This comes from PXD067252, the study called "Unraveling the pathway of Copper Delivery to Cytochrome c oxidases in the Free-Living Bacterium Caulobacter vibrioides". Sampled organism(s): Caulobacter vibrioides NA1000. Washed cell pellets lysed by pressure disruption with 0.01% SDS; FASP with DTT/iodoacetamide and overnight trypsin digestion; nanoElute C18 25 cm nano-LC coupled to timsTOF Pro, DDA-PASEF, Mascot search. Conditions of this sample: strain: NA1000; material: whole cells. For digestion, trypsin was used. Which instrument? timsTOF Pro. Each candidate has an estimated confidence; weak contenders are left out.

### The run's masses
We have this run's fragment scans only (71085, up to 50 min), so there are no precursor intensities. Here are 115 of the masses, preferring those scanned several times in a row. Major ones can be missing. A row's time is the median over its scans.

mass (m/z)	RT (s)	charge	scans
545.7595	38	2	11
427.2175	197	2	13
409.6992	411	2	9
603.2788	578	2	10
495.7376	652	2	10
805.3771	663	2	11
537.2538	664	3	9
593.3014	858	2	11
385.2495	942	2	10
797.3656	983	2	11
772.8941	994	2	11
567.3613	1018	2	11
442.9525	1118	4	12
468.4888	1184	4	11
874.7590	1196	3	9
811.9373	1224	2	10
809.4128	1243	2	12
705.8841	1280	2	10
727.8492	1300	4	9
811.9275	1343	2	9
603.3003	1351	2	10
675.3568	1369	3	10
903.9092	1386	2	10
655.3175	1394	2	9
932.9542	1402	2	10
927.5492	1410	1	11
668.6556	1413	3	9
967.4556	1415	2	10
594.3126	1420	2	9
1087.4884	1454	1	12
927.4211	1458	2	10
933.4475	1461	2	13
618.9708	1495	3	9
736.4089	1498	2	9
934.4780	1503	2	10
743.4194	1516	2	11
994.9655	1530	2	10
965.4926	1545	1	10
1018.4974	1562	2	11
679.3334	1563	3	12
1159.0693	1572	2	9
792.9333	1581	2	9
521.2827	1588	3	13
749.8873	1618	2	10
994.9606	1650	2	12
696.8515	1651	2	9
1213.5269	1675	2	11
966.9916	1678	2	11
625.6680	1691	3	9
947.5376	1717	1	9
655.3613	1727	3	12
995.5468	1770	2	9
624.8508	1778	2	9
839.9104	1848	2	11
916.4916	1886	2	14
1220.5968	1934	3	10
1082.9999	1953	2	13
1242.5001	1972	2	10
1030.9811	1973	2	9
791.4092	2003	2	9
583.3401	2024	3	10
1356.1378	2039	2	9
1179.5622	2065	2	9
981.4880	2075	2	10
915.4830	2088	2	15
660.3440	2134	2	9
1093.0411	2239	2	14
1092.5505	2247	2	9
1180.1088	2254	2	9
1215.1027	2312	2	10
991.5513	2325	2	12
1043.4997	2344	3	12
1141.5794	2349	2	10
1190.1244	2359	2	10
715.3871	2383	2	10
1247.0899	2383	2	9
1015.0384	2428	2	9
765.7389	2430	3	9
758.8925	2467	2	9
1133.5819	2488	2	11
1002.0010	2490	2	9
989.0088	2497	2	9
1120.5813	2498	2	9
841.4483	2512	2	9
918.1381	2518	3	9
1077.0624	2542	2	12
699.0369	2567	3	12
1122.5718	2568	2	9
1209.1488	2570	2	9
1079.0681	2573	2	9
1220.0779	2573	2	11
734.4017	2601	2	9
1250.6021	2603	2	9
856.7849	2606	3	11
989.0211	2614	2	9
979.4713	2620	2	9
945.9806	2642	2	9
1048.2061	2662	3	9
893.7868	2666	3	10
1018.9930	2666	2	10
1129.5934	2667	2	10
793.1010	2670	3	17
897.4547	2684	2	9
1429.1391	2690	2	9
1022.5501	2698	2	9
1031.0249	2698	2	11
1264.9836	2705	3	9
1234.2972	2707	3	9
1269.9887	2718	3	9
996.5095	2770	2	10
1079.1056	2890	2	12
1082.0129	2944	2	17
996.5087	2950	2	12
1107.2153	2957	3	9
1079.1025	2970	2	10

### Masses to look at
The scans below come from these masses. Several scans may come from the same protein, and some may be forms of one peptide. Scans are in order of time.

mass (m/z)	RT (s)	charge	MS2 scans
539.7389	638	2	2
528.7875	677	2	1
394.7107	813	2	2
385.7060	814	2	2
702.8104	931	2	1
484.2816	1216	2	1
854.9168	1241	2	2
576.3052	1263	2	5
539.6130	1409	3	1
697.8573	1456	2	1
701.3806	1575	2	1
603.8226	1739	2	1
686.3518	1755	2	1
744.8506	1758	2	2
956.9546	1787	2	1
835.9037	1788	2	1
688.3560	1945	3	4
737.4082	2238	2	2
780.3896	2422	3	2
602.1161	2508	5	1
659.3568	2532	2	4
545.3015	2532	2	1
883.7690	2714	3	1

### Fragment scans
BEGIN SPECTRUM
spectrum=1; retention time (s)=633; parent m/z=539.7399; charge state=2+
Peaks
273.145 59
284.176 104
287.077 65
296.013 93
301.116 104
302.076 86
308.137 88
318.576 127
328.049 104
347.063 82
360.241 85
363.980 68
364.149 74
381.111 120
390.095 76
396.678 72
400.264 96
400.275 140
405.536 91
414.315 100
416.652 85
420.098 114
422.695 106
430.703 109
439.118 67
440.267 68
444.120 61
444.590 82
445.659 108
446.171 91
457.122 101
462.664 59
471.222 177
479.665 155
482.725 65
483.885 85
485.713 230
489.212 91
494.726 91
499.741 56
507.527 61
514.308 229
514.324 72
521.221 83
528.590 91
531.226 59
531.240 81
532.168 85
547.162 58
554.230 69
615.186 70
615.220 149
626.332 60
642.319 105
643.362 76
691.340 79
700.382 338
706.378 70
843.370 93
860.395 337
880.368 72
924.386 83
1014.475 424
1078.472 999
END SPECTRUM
ID: M(ox)AC(cam)GENPKR
Confidence: almost certain, 99%
Peaks accounted for:
400.264: y3+
514.308: y4+
643.362: y5+
700.382: y6+
860.395: y7+
430.703: y7++
626.332: y5-NH3+
843.370: y7-NH3+
547.162: b5-H2O+
615.220: b6-CH4SO+
531.226: prec-NH3++
1078.472: prec+

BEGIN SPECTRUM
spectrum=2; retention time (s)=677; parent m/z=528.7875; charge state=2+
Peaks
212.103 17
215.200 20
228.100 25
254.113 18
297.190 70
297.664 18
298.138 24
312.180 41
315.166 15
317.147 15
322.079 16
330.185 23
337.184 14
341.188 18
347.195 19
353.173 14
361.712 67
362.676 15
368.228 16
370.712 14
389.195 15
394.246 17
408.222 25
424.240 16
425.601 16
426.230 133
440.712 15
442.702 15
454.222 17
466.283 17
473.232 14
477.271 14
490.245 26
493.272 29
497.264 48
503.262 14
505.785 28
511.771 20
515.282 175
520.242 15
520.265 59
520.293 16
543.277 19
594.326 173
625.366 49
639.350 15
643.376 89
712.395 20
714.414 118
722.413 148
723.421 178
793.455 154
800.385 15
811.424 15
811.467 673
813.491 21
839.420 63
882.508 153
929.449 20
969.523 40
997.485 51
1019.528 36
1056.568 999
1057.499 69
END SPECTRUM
ID: SSAPAKPAEKA
Confidence: almost certain, 99%
Peaks accounted for:
347.195: y3+
515.282: y5+
643.376: y6+
714.414: y7+
811.467: y8+
882.508: y9+
969.523: y10+
639.350: b7+
839.420: b9+
497.264: y5-H2O+
625.366: y6-H2O+
793.455: y8-H2O+
228.100: b3-H2O+
520.265: prec-NH3++
1056.568: prec+
297.190: int. PAK
298.138: int. PAE
368.228: int. APAK
394.246: int. PAKP
594.326: int. PAKPAE

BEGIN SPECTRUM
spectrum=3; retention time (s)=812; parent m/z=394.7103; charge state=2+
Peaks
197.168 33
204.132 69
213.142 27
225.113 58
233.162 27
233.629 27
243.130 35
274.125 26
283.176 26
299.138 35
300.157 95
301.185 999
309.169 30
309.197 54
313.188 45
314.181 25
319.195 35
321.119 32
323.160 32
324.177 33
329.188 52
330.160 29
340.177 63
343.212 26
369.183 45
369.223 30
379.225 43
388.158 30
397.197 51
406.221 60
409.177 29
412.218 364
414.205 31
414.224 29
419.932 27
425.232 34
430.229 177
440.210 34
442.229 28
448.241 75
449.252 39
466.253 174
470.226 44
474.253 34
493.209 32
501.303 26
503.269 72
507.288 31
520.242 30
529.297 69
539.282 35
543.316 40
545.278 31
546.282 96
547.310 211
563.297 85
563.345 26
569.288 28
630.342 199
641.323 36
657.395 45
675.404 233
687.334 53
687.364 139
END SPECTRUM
ID: TGSIEPGK
Confidence: almost certain, 99%
Peaks accounted for:
204.132: y2+
301.185: y3+
430.229: y4+
543.316: y5+
630.342: y6+
687.364: y7+
283.176: y3-H2O+
412.218: y4-H2O+
470.226: b5-H2O+

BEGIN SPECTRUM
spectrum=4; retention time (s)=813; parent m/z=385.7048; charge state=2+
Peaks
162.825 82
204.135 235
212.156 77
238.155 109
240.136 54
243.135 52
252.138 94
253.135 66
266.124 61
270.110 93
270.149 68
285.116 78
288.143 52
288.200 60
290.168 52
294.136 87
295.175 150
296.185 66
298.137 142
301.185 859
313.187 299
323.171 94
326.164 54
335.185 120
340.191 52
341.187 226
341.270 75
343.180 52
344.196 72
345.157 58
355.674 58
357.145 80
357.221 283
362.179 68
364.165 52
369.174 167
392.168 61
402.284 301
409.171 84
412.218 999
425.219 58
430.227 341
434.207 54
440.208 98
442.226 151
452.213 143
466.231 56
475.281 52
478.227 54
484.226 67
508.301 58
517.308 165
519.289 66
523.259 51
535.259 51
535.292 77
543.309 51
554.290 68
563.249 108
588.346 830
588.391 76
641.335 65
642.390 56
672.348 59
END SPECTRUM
ID: T(-h2o)GSIEPGK
Confidence: about even, 45%
Alternative assignments: TGS(-h2o)IEPGK [about even, 40%]
Same sequence; the site is what is uncertain.
Peaks accounted for (best match):
204.135: y2+
301.185: y3+
430.227: y4+
543.309: y5+
341.187: b4+
412.218: y4-H2O+
335.185: y7-H2O++
323.171: b4-H2O+
452.213: b5-H2O+
313.187: a4+

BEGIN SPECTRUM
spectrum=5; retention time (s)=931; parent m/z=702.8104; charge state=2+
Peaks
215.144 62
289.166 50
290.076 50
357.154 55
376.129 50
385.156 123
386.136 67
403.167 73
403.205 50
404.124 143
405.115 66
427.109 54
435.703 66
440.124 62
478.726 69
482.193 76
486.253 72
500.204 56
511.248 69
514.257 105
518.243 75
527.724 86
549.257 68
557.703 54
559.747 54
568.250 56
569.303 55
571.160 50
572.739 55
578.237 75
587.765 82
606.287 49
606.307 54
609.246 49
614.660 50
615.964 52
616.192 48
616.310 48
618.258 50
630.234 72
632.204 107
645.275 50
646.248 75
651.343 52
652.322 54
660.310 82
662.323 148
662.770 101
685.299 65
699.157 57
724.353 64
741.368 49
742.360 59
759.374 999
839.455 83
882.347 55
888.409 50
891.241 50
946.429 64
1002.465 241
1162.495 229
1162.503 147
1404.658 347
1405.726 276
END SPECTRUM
ID: EIC(cam)GGEPGTTNNR
Confidence: almost certain, 99%
Peaks accounted for:
289.166: y2+
403.205: y3+
662.323: y6+
759.374: y7+
888.409: y8+
1002.465: y10+
1162.495: y11+
403.167: b3+
646.248: b6+
741.368: y7-H2O+
742.360: y7-NH3+
435.703: y8-H2O++
572.739: y11-H2O++
385.156: b3-H2O+
618.258: a6+
404.124: int. C(cam)GGE

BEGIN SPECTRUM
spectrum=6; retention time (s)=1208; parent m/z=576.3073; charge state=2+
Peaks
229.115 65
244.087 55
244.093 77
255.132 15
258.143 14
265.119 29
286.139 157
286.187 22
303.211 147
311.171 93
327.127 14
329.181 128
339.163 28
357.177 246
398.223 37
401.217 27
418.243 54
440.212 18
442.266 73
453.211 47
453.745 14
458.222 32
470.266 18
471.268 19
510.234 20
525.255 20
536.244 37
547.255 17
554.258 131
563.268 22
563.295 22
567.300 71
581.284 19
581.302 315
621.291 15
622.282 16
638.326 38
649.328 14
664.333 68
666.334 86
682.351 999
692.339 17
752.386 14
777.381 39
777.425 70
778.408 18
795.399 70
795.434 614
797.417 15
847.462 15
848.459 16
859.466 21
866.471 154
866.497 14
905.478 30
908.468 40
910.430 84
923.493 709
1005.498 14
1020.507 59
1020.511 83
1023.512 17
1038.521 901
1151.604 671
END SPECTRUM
ID: IDGALTYDRK
Confidence: almost certain, 99%
Peaks accounted for:
303.211: y2+
418.243: y3+
581.302: y4+
682.351: y5+
795.434: y6+
398.223: y6++
866.471: y7+
923.493: y8+
1038.521: y9+
229.115: b2+
286.139: b3+
357.177: b4+
470.266: b5+
1005.498: b9+
286.187: y2-NH3+
401.217: y3-NH3+
563.295: y4-H2O+
664.333: y5-H2O+
777.425: y6-H2O+
778.408: y6-NH3+
848.459: y7-H2O+
905.478: y8-H2O+
1020.511: y9-H2O+
339.163: b4-H2O+
258.143: a3+
329.181: a4+
442.266: a5+
567.300: prec-H2O++
1151.604: prec+
244.093: int. DGA
265.119: int. TY
536.244: int. TYDR

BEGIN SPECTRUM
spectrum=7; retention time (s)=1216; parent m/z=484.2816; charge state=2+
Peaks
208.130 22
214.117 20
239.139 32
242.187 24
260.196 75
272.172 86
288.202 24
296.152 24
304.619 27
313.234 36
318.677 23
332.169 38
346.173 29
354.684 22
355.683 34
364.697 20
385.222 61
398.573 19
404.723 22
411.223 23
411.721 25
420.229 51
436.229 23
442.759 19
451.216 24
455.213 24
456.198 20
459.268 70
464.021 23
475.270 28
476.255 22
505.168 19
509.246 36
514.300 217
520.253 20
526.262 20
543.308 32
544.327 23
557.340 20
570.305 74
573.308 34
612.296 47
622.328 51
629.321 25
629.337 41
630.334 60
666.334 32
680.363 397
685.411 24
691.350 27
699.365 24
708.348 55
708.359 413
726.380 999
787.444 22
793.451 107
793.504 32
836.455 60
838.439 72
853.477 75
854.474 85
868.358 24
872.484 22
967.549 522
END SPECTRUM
ID: IKPDLEPR
Confidence: almost certain, 99%
Peaks accounted for:
272.172: y2+
514.300: y4+
629.321: y5+
726.380: y6+
854.474: y7+
242.187: b2+
793.451: b7+
612.296: y5-NH3+
455.213: int. PDLE

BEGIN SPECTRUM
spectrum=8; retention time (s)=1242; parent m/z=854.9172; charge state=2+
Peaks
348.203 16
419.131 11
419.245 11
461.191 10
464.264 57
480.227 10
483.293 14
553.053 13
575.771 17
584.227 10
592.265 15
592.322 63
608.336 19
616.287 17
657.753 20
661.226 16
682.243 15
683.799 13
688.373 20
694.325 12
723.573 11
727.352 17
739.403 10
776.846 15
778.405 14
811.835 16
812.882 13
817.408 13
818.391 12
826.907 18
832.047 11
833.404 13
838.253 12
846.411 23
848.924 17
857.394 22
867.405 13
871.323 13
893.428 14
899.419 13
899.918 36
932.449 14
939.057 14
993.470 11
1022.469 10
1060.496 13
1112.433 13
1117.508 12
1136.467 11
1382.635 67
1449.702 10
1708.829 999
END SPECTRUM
ID: AALAHQGGADEPLTDSR
Confidence: highly likely, 90%
Peaks accounted for:
688.373: y6+
817.408: y7+
1060.496: y10+
1117.508: y11+
1382.635: y13+
464.264: b5+
592.322: b6+
846.411: prec-NH3++
1708.829: prec+

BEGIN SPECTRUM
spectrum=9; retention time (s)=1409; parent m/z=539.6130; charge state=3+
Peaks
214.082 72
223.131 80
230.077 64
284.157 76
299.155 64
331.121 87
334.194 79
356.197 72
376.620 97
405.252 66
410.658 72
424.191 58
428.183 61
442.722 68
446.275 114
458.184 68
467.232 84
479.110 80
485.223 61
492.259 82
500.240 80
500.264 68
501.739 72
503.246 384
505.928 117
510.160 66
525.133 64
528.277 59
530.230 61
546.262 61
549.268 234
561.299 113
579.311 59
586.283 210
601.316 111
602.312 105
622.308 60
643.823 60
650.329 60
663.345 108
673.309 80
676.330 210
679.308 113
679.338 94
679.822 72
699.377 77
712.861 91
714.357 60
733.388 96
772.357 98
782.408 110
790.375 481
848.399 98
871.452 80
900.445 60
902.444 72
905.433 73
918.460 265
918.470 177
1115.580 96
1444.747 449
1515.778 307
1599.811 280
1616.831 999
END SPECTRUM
ID: TADKSPVKNDDLWK
Confidence: almost certain, 99%
Peaks accounted for:
446.275: y3+
561.299: y4+
676.330: y5+
790.375: y6+
918.470: y7+
601.316: y10++
1444.747: y12+
1515.778: y13+
505.928: y13+++
503.246: b5+
699.377: b7+
586.283: b11++
772.357: y6-H2O+
500.264: y8-H2O++
714.357: y12-NH3++
1616.831: prec+

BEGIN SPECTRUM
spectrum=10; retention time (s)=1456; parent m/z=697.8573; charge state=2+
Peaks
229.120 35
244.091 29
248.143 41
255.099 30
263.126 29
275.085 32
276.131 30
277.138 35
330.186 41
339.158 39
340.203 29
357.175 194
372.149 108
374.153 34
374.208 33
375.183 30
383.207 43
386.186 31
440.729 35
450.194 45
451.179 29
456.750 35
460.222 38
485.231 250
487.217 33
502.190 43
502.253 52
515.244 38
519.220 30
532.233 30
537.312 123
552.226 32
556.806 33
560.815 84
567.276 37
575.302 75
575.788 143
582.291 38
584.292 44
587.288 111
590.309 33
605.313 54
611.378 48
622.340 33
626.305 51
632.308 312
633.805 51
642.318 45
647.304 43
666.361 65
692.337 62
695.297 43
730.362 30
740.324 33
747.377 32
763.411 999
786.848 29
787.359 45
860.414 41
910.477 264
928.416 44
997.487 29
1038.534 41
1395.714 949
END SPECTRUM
ID: LDQQFPEAYKR
Confidence: almost certain, 99%
Peaks accounted for:
537.312: y4+
666.361: y5+
763.411: y6+
910.477: y7+
1038.534: y8+
229.120: b2+
357.175: b3+
485.231: b4+
632.308: b5+
244.091: int. DQ
276.131: int. QF
372.149: int. DQQ
519.220: int. DQQF

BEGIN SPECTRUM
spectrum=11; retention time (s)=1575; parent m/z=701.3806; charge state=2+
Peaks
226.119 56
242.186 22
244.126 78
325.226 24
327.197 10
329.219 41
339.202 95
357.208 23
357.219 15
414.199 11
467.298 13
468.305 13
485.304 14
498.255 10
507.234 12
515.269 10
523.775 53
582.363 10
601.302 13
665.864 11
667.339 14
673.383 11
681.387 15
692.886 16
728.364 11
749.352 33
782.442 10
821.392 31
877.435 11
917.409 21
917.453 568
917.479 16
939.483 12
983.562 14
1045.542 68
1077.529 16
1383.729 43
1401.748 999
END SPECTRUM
ID: AATLKPAELSGGMR
Confidence: almost certain, 99%
Peaks accounted for:
507.234: y5+
749.352: y7+
917.453: y9+
1045.542: y10+
665.864: y13++
244.126: b3+
357.208: b4+
485.304: b5+
582.363: b6+
327.197: b7++
782.442: b8+
226.119: b3-H2O+
339.202: b4-H2O+
467.298: b5-H2O+
329.219: a4+
1401.748: prec+
242.186: int. LK
498.255: int. PAELS

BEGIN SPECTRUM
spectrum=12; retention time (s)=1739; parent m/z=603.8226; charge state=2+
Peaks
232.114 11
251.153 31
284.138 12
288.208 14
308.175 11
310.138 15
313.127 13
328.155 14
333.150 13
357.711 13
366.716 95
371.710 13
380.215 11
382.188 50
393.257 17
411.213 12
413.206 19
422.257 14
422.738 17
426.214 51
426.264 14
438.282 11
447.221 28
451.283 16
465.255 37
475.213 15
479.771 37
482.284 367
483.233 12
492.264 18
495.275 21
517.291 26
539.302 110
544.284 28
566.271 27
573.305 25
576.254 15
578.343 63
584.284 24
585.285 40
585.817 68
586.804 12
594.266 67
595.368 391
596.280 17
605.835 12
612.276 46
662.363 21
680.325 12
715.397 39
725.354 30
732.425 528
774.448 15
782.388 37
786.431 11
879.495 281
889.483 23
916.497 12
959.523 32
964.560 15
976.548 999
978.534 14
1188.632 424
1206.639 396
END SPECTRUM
ID: ETPFHLGHLR
Confidence: almost certain, 99%
Peaks accounted for:
288.208: y2+
482.284: y4+
595.368: y5+
732.425: y6+
366.716: y6++
879.495: y7+
976.548: y8+
539.302: y9++
328.155: b3+
475.213: b4+
612.276: b5+
725.354: b6+
782.388: b7+
465.255: y4-NH3+
578.343: y5-NH3+
715.397: y6-NH3+
959.523: y8-NH3+
310.138: b3-H2O+
594.266: b5-H2O+
447.221: a4+
584.284: a5+
1206.639: prec+
382.188: int. PFH
483.233: int. TPFH
495.275: int. PFHL

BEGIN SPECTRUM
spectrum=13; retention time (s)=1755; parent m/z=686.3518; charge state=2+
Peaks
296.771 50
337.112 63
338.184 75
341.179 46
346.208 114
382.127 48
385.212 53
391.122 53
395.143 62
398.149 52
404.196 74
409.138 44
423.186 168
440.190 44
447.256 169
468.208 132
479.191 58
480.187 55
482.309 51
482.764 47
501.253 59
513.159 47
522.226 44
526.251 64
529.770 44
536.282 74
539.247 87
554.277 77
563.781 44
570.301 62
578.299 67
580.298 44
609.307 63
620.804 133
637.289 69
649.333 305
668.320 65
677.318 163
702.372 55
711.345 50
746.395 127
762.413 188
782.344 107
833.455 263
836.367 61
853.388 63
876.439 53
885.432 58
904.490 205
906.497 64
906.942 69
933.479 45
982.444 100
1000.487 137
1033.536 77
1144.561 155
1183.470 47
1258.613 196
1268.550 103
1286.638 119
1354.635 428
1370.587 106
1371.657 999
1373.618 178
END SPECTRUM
ID: LN(-nh3)QEAAIAMTAGAK
Confidence: about even, 45%
Alternative assignments: LNQ(-nh3)EAAIAMTAGAK [less likely, 30%]
Same sequence; the site is what is uncertain.
Peaks accounted for (best match):
346.208: y4+
447.256: y5+
578.299: y6+
649.333: y7+
762.413: y8+
833.455: y9+
904.490: y10+
1033.536: y11+
1258.613: y13+
468.208: b4+
539.247: b5+
1144.561: y12-NH3+
620.804: y13-H2O++

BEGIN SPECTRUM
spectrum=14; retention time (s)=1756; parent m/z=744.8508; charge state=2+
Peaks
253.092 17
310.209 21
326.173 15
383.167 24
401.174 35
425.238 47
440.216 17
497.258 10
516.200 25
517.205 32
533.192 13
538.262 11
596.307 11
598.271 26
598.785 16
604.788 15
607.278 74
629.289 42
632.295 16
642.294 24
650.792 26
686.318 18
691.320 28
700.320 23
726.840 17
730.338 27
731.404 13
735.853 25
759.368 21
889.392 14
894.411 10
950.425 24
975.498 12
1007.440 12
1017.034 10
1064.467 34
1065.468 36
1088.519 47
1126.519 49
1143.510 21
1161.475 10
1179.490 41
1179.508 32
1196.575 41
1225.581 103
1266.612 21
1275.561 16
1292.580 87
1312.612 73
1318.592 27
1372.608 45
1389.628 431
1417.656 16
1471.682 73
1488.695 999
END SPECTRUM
ID: VPLDGGGYTIDHSSA
Confidence: almost certain, 99%
Peaks accounted for:
401.174: y4+
516.200: y5+
629.289: y6+
730.338: y7+
950.425: y9+
1007.440: y10+
1064.467: y11+
1179.490: y12+
1292.580: y13+
1389.628: y14+
310.209: b3+
425.238: b4+
596.307: b7+
759.368: b8+
1088.519: b11+
1225.581: b12+
1312.612: b13+
700.320: b14++
383.167: y4-H2O+
1161.475: y12-H2O+
686.318: y14-H2O++
691.320: b14-H2O++
735.853: prec-H2O++
1488.695: prec+
253.092: int. DH
326.173: int. PLD
440.216: int. PLDGG
1065.468: y11+ iso1

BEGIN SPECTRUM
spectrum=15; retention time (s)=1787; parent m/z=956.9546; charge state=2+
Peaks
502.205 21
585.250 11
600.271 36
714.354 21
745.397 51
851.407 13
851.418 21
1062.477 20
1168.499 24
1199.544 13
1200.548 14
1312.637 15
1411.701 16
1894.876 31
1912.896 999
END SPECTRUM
ID: NGAC(cam)VVIHSDDPIMTQR
Confidence: highly likely, 90%
Peaks accounted for:
745.397: y6+
1062.477: y9+
1199.544: y10+
600.271: y10++
1312.637: y11+
1411.701: y12+
502.205: b5+
714.354: b7+
851.418: b8+
1168.499: b11+
1912.896: prec+
1200.548: y10+ iso1

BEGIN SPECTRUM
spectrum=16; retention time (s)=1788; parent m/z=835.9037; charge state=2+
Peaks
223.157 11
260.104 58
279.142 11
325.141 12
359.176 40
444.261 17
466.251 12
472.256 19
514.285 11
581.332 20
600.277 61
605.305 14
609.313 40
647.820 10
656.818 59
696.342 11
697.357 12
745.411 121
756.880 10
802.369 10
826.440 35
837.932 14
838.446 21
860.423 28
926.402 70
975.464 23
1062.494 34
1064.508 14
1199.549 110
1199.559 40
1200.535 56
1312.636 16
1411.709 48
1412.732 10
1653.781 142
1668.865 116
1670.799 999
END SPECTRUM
Relative to scan 15, the neutral mass is about 242.10 Da lighter. Recurring here: that scan's y6+, y9+, y10+, y10++, y11+ and y12+. Moved by the same mass: that scan's b5+ to 260.104 (b2+ here), b7+ to 472.256 (b4+ here), b8+ to 609.313 (b5+ here), b11+ to 926.402 (b8+ here).
ID: C(cam)VVIHSDDPIMTQR
Confidence: almost certain, 99%
Peaks accounted for:
745.411: y6+
860.423: y7+
975.464: y8+
1062.494: y9+
1199.549: y10+
600.277: y10++
1312.636: y11+
656.818: y11++
1411.709: y12+
260.104: b2+
359.176: b3+
472.256: b4+
609.313: b5+
696.342: b6+
926.402: b8+
647.820: y11-H2O++
697.357: y12-H2O++
444.261: a4+
1670.799: prec+

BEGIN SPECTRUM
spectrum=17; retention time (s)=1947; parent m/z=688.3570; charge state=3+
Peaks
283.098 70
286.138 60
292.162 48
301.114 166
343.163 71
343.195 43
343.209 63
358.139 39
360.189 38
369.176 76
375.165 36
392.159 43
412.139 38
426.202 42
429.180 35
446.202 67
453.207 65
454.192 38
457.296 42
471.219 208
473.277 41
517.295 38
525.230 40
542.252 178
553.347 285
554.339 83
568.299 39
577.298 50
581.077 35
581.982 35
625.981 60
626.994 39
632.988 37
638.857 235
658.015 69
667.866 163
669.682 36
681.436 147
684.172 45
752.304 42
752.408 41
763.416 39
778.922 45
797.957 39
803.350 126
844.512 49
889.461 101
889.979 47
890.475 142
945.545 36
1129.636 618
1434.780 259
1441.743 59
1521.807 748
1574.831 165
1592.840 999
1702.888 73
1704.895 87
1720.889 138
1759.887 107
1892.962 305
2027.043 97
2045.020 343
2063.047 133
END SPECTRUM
ID: GLDGQASTGFPSTYKPLPAR
Confidence: almost certain, 99%
Peaks accounted for:
343.209: y3+
553.347: y5+
681.436: y6+
844.512: y7+
945.545: y8+
473.277: y8++
1129.636: y10+
638.857: y11++
1434.780: y13+
1521.807: y14+
1592.840: y15+
1720.889: y16+
889.461: y17++
1892.962: y18+
286.138: b3+
343.163: b4+
471.219: b5+
542.252: b6+
752.408: y14-H2O++
1574.831: y15-H2O+
1702.888: y16-H2O+
1759.887: y17-H2O+
453.207: b5-H2O+
454.192: b5-NH3+
525.230: b6-NH3+
2063.047: prec+
301.114: int. DGQ
577.298: int. PSTYK

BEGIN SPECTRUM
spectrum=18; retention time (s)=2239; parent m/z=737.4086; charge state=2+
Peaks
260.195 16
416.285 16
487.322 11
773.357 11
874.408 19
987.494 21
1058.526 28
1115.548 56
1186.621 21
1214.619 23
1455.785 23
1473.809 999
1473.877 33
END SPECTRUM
ID: RDLQMETLAGVLK
Confidence: almost certain, 99%
Peaks accounted for:
260.195: y2+
416.285: y4+
487.322: y5+
773.357: b6+
874.408: b7+
987.494: b8+
1058.526: b9+
1115.548: b10+
1214.619: b11+
1186.621: a11+
1473.809: prec+

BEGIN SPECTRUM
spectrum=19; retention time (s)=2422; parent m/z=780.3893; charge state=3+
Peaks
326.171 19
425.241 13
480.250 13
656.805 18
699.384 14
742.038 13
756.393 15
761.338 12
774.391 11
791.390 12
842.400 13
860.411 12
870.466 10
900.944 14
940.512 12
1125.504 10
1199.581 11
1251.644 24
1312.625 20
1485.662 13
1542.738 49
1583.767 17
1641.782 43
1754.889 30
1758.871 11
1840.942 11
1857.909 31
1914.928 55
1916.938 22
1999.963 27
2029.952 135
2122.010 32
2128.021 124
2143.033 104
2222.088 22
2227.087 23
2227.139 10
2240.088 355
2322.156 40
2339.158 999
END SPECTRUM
Relative to scan 14, this peptide measures about 850.46 Da heavier. Recurring here: scan 14's b4+ and b13+. Moved by the same mass: that scan's y4+ to 1251.644 (y11+ here), y10+ to 1857.909 (y17+ here), y11+ to 1914.928 (y18+ here), y12+ to 2029.952 (y19+ here), y13+ to 2143.033 (y20+ here).
ID: VPLDGGGYTIDHSSAIYLFDAK
Confidence: almost certain, 99%
Peaks accounted for:
480.250: y4+
756.393: y6+
940.512: y8+
1251.644: y11+
900.944: y16++
1857.909: y17+
1914.928: y18+
2029.952: y19+
2143.033: y20+
2240.088: y21+
425.241: b4+
860.411: b9+
1312.625: b13+
656.805: b13++
1583.767: b16+
2122.010: b20+
2222.088: y21-H2O+
842.400: b9-H2O+
774.391: prec-H2O+++
2339.158: prec+
326.171: int. PLD
Probably co-isolated: LVGANMIVGVDINPDREEWGR/3 at m/z 780.73, with b7+ 699.384, y13+ 1542.738, y15+ 1754.889, y17+ 1999.963, y19+ 2128.021, y20+ 2227.087

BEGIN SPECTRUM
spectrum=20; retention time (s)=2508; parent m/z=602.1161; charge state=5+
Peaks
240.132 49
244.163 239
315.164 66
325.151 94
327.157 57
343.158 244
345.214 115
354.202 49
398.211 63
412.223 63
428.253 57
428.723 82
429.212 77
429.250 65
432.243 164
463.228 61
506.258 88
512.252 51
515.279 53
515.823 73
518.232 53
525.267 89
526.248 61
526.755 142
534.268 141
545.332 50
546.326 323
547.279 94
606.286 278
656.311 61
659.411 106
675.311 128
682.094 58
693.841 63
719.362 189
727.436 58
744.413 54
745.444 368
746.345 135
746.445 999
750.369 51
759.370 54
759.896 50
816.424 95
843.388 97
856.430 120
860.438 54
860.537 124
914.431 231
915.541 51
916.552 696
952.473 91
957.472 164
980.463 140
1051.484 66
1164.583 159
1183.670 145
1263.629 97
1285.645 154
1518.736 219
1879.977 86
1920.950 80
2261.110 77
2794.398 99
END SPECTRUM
ID: VLAPIDHPDPAHLLMTGTGLTHLGSAESR
Confidence: highly likely, 90%
Peaks accounted for:
606.286: y6+
719.362: y7+
856.430: y8+
428.723: y8++
957.472: y9+
1285.645: y13+
693.841: y14++
759.370: y15++
2261.110: y22+
2794.398: y27+
1263.629: b12+
1879.977: b18+
750.369: y15-H2O++

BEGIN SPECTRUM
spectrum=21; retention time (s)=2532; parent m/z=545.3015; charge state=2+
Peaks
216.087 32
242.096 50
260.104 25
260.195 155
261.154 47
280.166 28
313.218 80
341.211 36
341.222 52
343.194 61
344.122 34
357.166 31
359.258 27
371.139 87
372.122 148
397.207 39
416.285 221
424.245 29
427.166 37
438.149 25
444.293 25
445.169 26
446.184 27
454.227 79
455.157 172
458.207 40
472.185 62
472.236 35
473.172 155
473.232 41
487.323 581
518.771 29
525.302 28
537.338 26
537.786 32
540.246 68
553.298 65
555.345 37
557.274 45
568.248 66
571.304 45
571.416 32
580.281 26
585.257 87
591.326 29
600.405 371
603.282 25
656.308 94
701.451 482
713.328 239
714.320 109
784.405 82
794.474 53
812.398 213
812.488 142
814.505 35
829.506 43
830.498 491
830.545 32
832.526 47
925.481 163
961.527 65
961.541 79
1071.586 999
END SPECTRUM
Compared with scan 18, the neutral mass is about 384.21 Da lighter. Recurring here: scan 18's y2+, y4+ and y5+. Shifted by that mass: that scan's b8+ to 603.282 (b5+ here).
ID: QMETLAGVLK
Confidence: almost certain, 99%
Peaks accounted for:
260.195: y2+
416.285: y4+
487.323: y5+
600.405: y6+
701.451: y7+
830.498: y8+
961.541: y9+
260.104: b2+
603.282: b5+
812.488: y8-H2O+
242.096: b2-H2O+
371.139: b3-H2O+
372.122: b3-NH3+
472.185: b4-H2O+
473.172: b4-NH3+
656.308: b6-H2O+
713.328: b7-H2O+
714.320: b7-NH3+
812.398: b8-H2O+
925.481: b9-H2O+
343.194: int. TLAG

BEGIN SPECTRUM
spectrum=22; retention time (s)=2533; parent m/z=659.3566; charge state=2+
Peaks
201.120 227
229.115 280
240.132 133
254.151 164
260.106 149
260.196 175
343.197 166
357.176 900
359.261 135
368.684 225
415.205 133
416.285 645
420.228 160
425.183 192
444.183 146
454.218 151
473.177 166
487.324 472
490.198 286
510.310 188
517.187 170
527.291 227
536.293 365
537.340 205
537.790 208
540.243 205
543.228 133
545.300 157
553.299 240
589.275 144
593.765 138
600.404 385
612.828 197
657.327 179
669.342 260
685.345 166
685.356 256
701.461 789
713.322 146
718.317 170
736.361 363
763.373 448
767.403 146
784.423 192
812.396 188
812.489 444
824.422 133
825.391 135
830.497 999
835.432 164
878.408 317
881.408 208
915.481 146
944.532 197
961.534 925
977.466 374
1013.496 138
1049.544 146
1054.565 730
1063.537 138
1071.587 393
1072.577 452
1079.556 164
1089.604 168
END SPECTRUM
Against scan 18, the neutral mass is about 156.10 Da lighter. The peaks in common include scan 18's y2+, y4+ and y5+. Shifted by that mass: that scan's b7+ to 718.317 (b6+ here).
ID: DLQMETLAGVLK
Confidence: almost certain, 99%
Peaks accounted for:
260.196: y2+
359.261: y3+
416.285: y4+
487.324: y5+
600.404: y6+
701.461: y7+
830.497: y8+
961.534: y9+
1089.604: y10+
545.300: y10++
229.115: b2+
357.176: b3+
718.317: b6+
812.489: y8-H2O+
1071.587: y10-H2O+
1072.577: y10-NH3+
536.293: y10-H2O++
201.120: a2+
260.106: int. QM
343.197: int. TLAG
490.198: int. QMET
Probably co-isolated: PQASTISVLVVDDQLTMR/3 at m/z 658.35, with b7+ 685.345, y6+ 763.373, b8+ 784.423, y8+ 977.466

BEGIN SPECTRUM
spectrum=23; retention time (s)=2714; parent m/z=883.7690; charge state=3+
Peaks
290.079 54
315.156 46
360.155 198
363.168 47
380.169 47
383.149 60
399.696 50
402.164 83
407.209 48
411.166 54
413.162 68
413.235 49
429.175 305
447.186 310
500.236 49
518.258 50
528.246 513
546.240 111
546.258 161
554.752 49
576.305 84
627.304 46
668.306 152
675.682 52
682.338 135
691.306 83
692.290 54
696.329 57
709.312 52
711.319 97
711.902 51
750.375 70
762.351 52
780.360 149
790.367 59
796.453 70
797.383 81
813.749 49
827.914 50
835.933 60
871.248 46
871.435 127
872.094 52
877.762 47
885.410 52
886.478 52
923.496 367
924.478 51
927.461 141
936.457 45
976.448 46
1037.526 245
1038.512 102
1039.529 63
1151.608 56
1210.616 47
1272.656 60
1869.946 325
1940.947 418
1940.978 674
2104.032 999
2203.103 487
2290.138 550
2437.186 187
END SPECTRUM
ID: DPFSVYAQAEQVYIDGALTYDRK
Confidence: almost certain, 99%
Peaks accounted for:
923.496: y8+
1038.512: y9+
1151.608: y10+
576.305: y10++
835.933: y14++
871.435: y15++
1869.946: y16+
1940.978: y17+
2104.032: y18+
2203.103: y19+
2290.138: y20+
2437.186: y21+
360.155: b3+
447.186: b4+
546.258: b5+
709.312: b6+
780.360: b7+
429.175: b4-H2O+
528.246: b5-H2O+
691.306: b6-H2O+
762.351: b7-H2O+
518.258: a5+
877.762: prec-H2O+++
363.168: int. YAQ

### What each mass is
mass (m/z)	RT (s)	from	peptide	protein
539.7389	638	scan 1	M(ox)AC(cam)GENPKR	Imidazolonepropionase related amidohydrolase (A0A0H3C824)
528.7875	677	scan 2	SSAPAKPAEKA	Imidazolonepropionase related amidohydrolase (A0A0H3C824)
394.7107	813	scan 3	TGSIEPGK	Imidazolonepropionase related amidohydrolase (A0A0H3C824)
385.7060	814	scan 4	T(-h2o)GSIEPGK (site uncertain)	Imidazolonepropionase related amidohydrolase (A0A0H3C824)
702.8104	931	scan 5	EIC(cam)GGEPGTTNNR	rnhA
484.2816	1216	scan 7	IKPDLEPR	HD family metal-dependent phosphohydrolase (A0A0H3ICY6)
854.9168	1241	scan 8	AALAHQGGADEPLTDSR	Fumarylacetoacetate (FAA) hydrolase family protein (A0A0H3C821)
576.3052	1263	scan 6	IDGALTYDRK	Imidazolonepropionase related amidohydrolase (A0A0H3C824)
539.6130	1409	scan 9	TADKSPVKNDDLWK	rnhA
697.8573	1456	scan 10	LDQQFPEAYKR	Methyl-accepting chemotaxis protein (A0A0H3C535)
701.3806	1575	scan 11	AATLKPAELSGGMR	ABC transporter ATP-binding protein (A0A0H3C8Z9)
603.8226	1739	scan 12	ETPFHLGHLR	ubiX
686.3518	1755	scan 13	LN(-nh3)QEAAIAMTAGAK (only a guess)	Imidazolonepropionase related amidohydrolase (A0A0H3C824), if the peptide is right
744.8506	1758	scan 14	VPLDGGGYTIDHSSA	SCO1/SenC family protein (A0A0H3CC20)
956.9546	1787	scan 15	NGAC(cam)VVIHSDDPIMTQR	Imidazolonepropionase related amidohydrolase (A0A0H3C824)
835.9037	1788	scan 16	C(cam)VVIHSDDPIMTQR	Imidazolonepropionase related amidohydrolase (A0A0H3C824)
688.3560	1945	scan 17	GLDGQASTGFPSTYKPLPAR	Imidazolonepropionase related amidohydrolase (A0A0H3C824)
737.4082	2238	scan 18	RDLQMETLAGVLK	Imidazolonepropionase related amidohydrolase (A0A0H3C824)
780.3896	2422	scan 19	VPLDGGGYTIDHSSAIYLFDAK	SCO1/SenC family protein (A0A0H3CC20)
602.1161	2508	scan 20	VLAPIDHPDPAHLLMTGTGLTHLGSAESR	Fumarylacetoacetate (FAA) hydrolase family protein (A0A0H3C821)
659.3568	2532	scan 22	DLQMETLAGVLK	Imidazolonepropionase related amidohydrolase (A0A0H3C824)
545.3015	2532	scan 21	QMETLAGVLK	Imidazolonepropionase related amidohydrolase (A0A0H3C824)
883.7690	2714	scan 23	DPFSVYAQAEQVYIDGALTYDRK	Imidazolonepropionase related amidohydrolase (A0A0H3C824)

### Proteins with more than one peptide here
- Scans 1, 2, 3, 4, 6, 15, 16, 17, 18, 21, 22 and 23: 11 peptides of Imidazolonepropionase related amidohydrolase (CCNA_02050, A0A0H3C824). These scans cover residues 32-42, 50-69, 221-229, 280-292, 371-387, 429-436 and 446-468 of its 489 residues. Scan 13 may belong here too.
- Scans 5 and 9: 2 peptides of Ribonuclease H (rnhA, B8H4W7). These scans cover residues 34-46 and 92-105 of its 149 residues.
- Scans 8 and 20: 2 peptides of Fumarylacetoacetate (FAA) hydrolase family protein (CCNA_01486, A0A0H3C821). These scans cover residues 73-101 and 107-123 of its 336 residues.
- Scans 14 and 19: 2 peptides of SCO1/SenC family protein (CCNA_03618, A0A0H3CC20). These scans cover residues 144-165 of its 190 residues.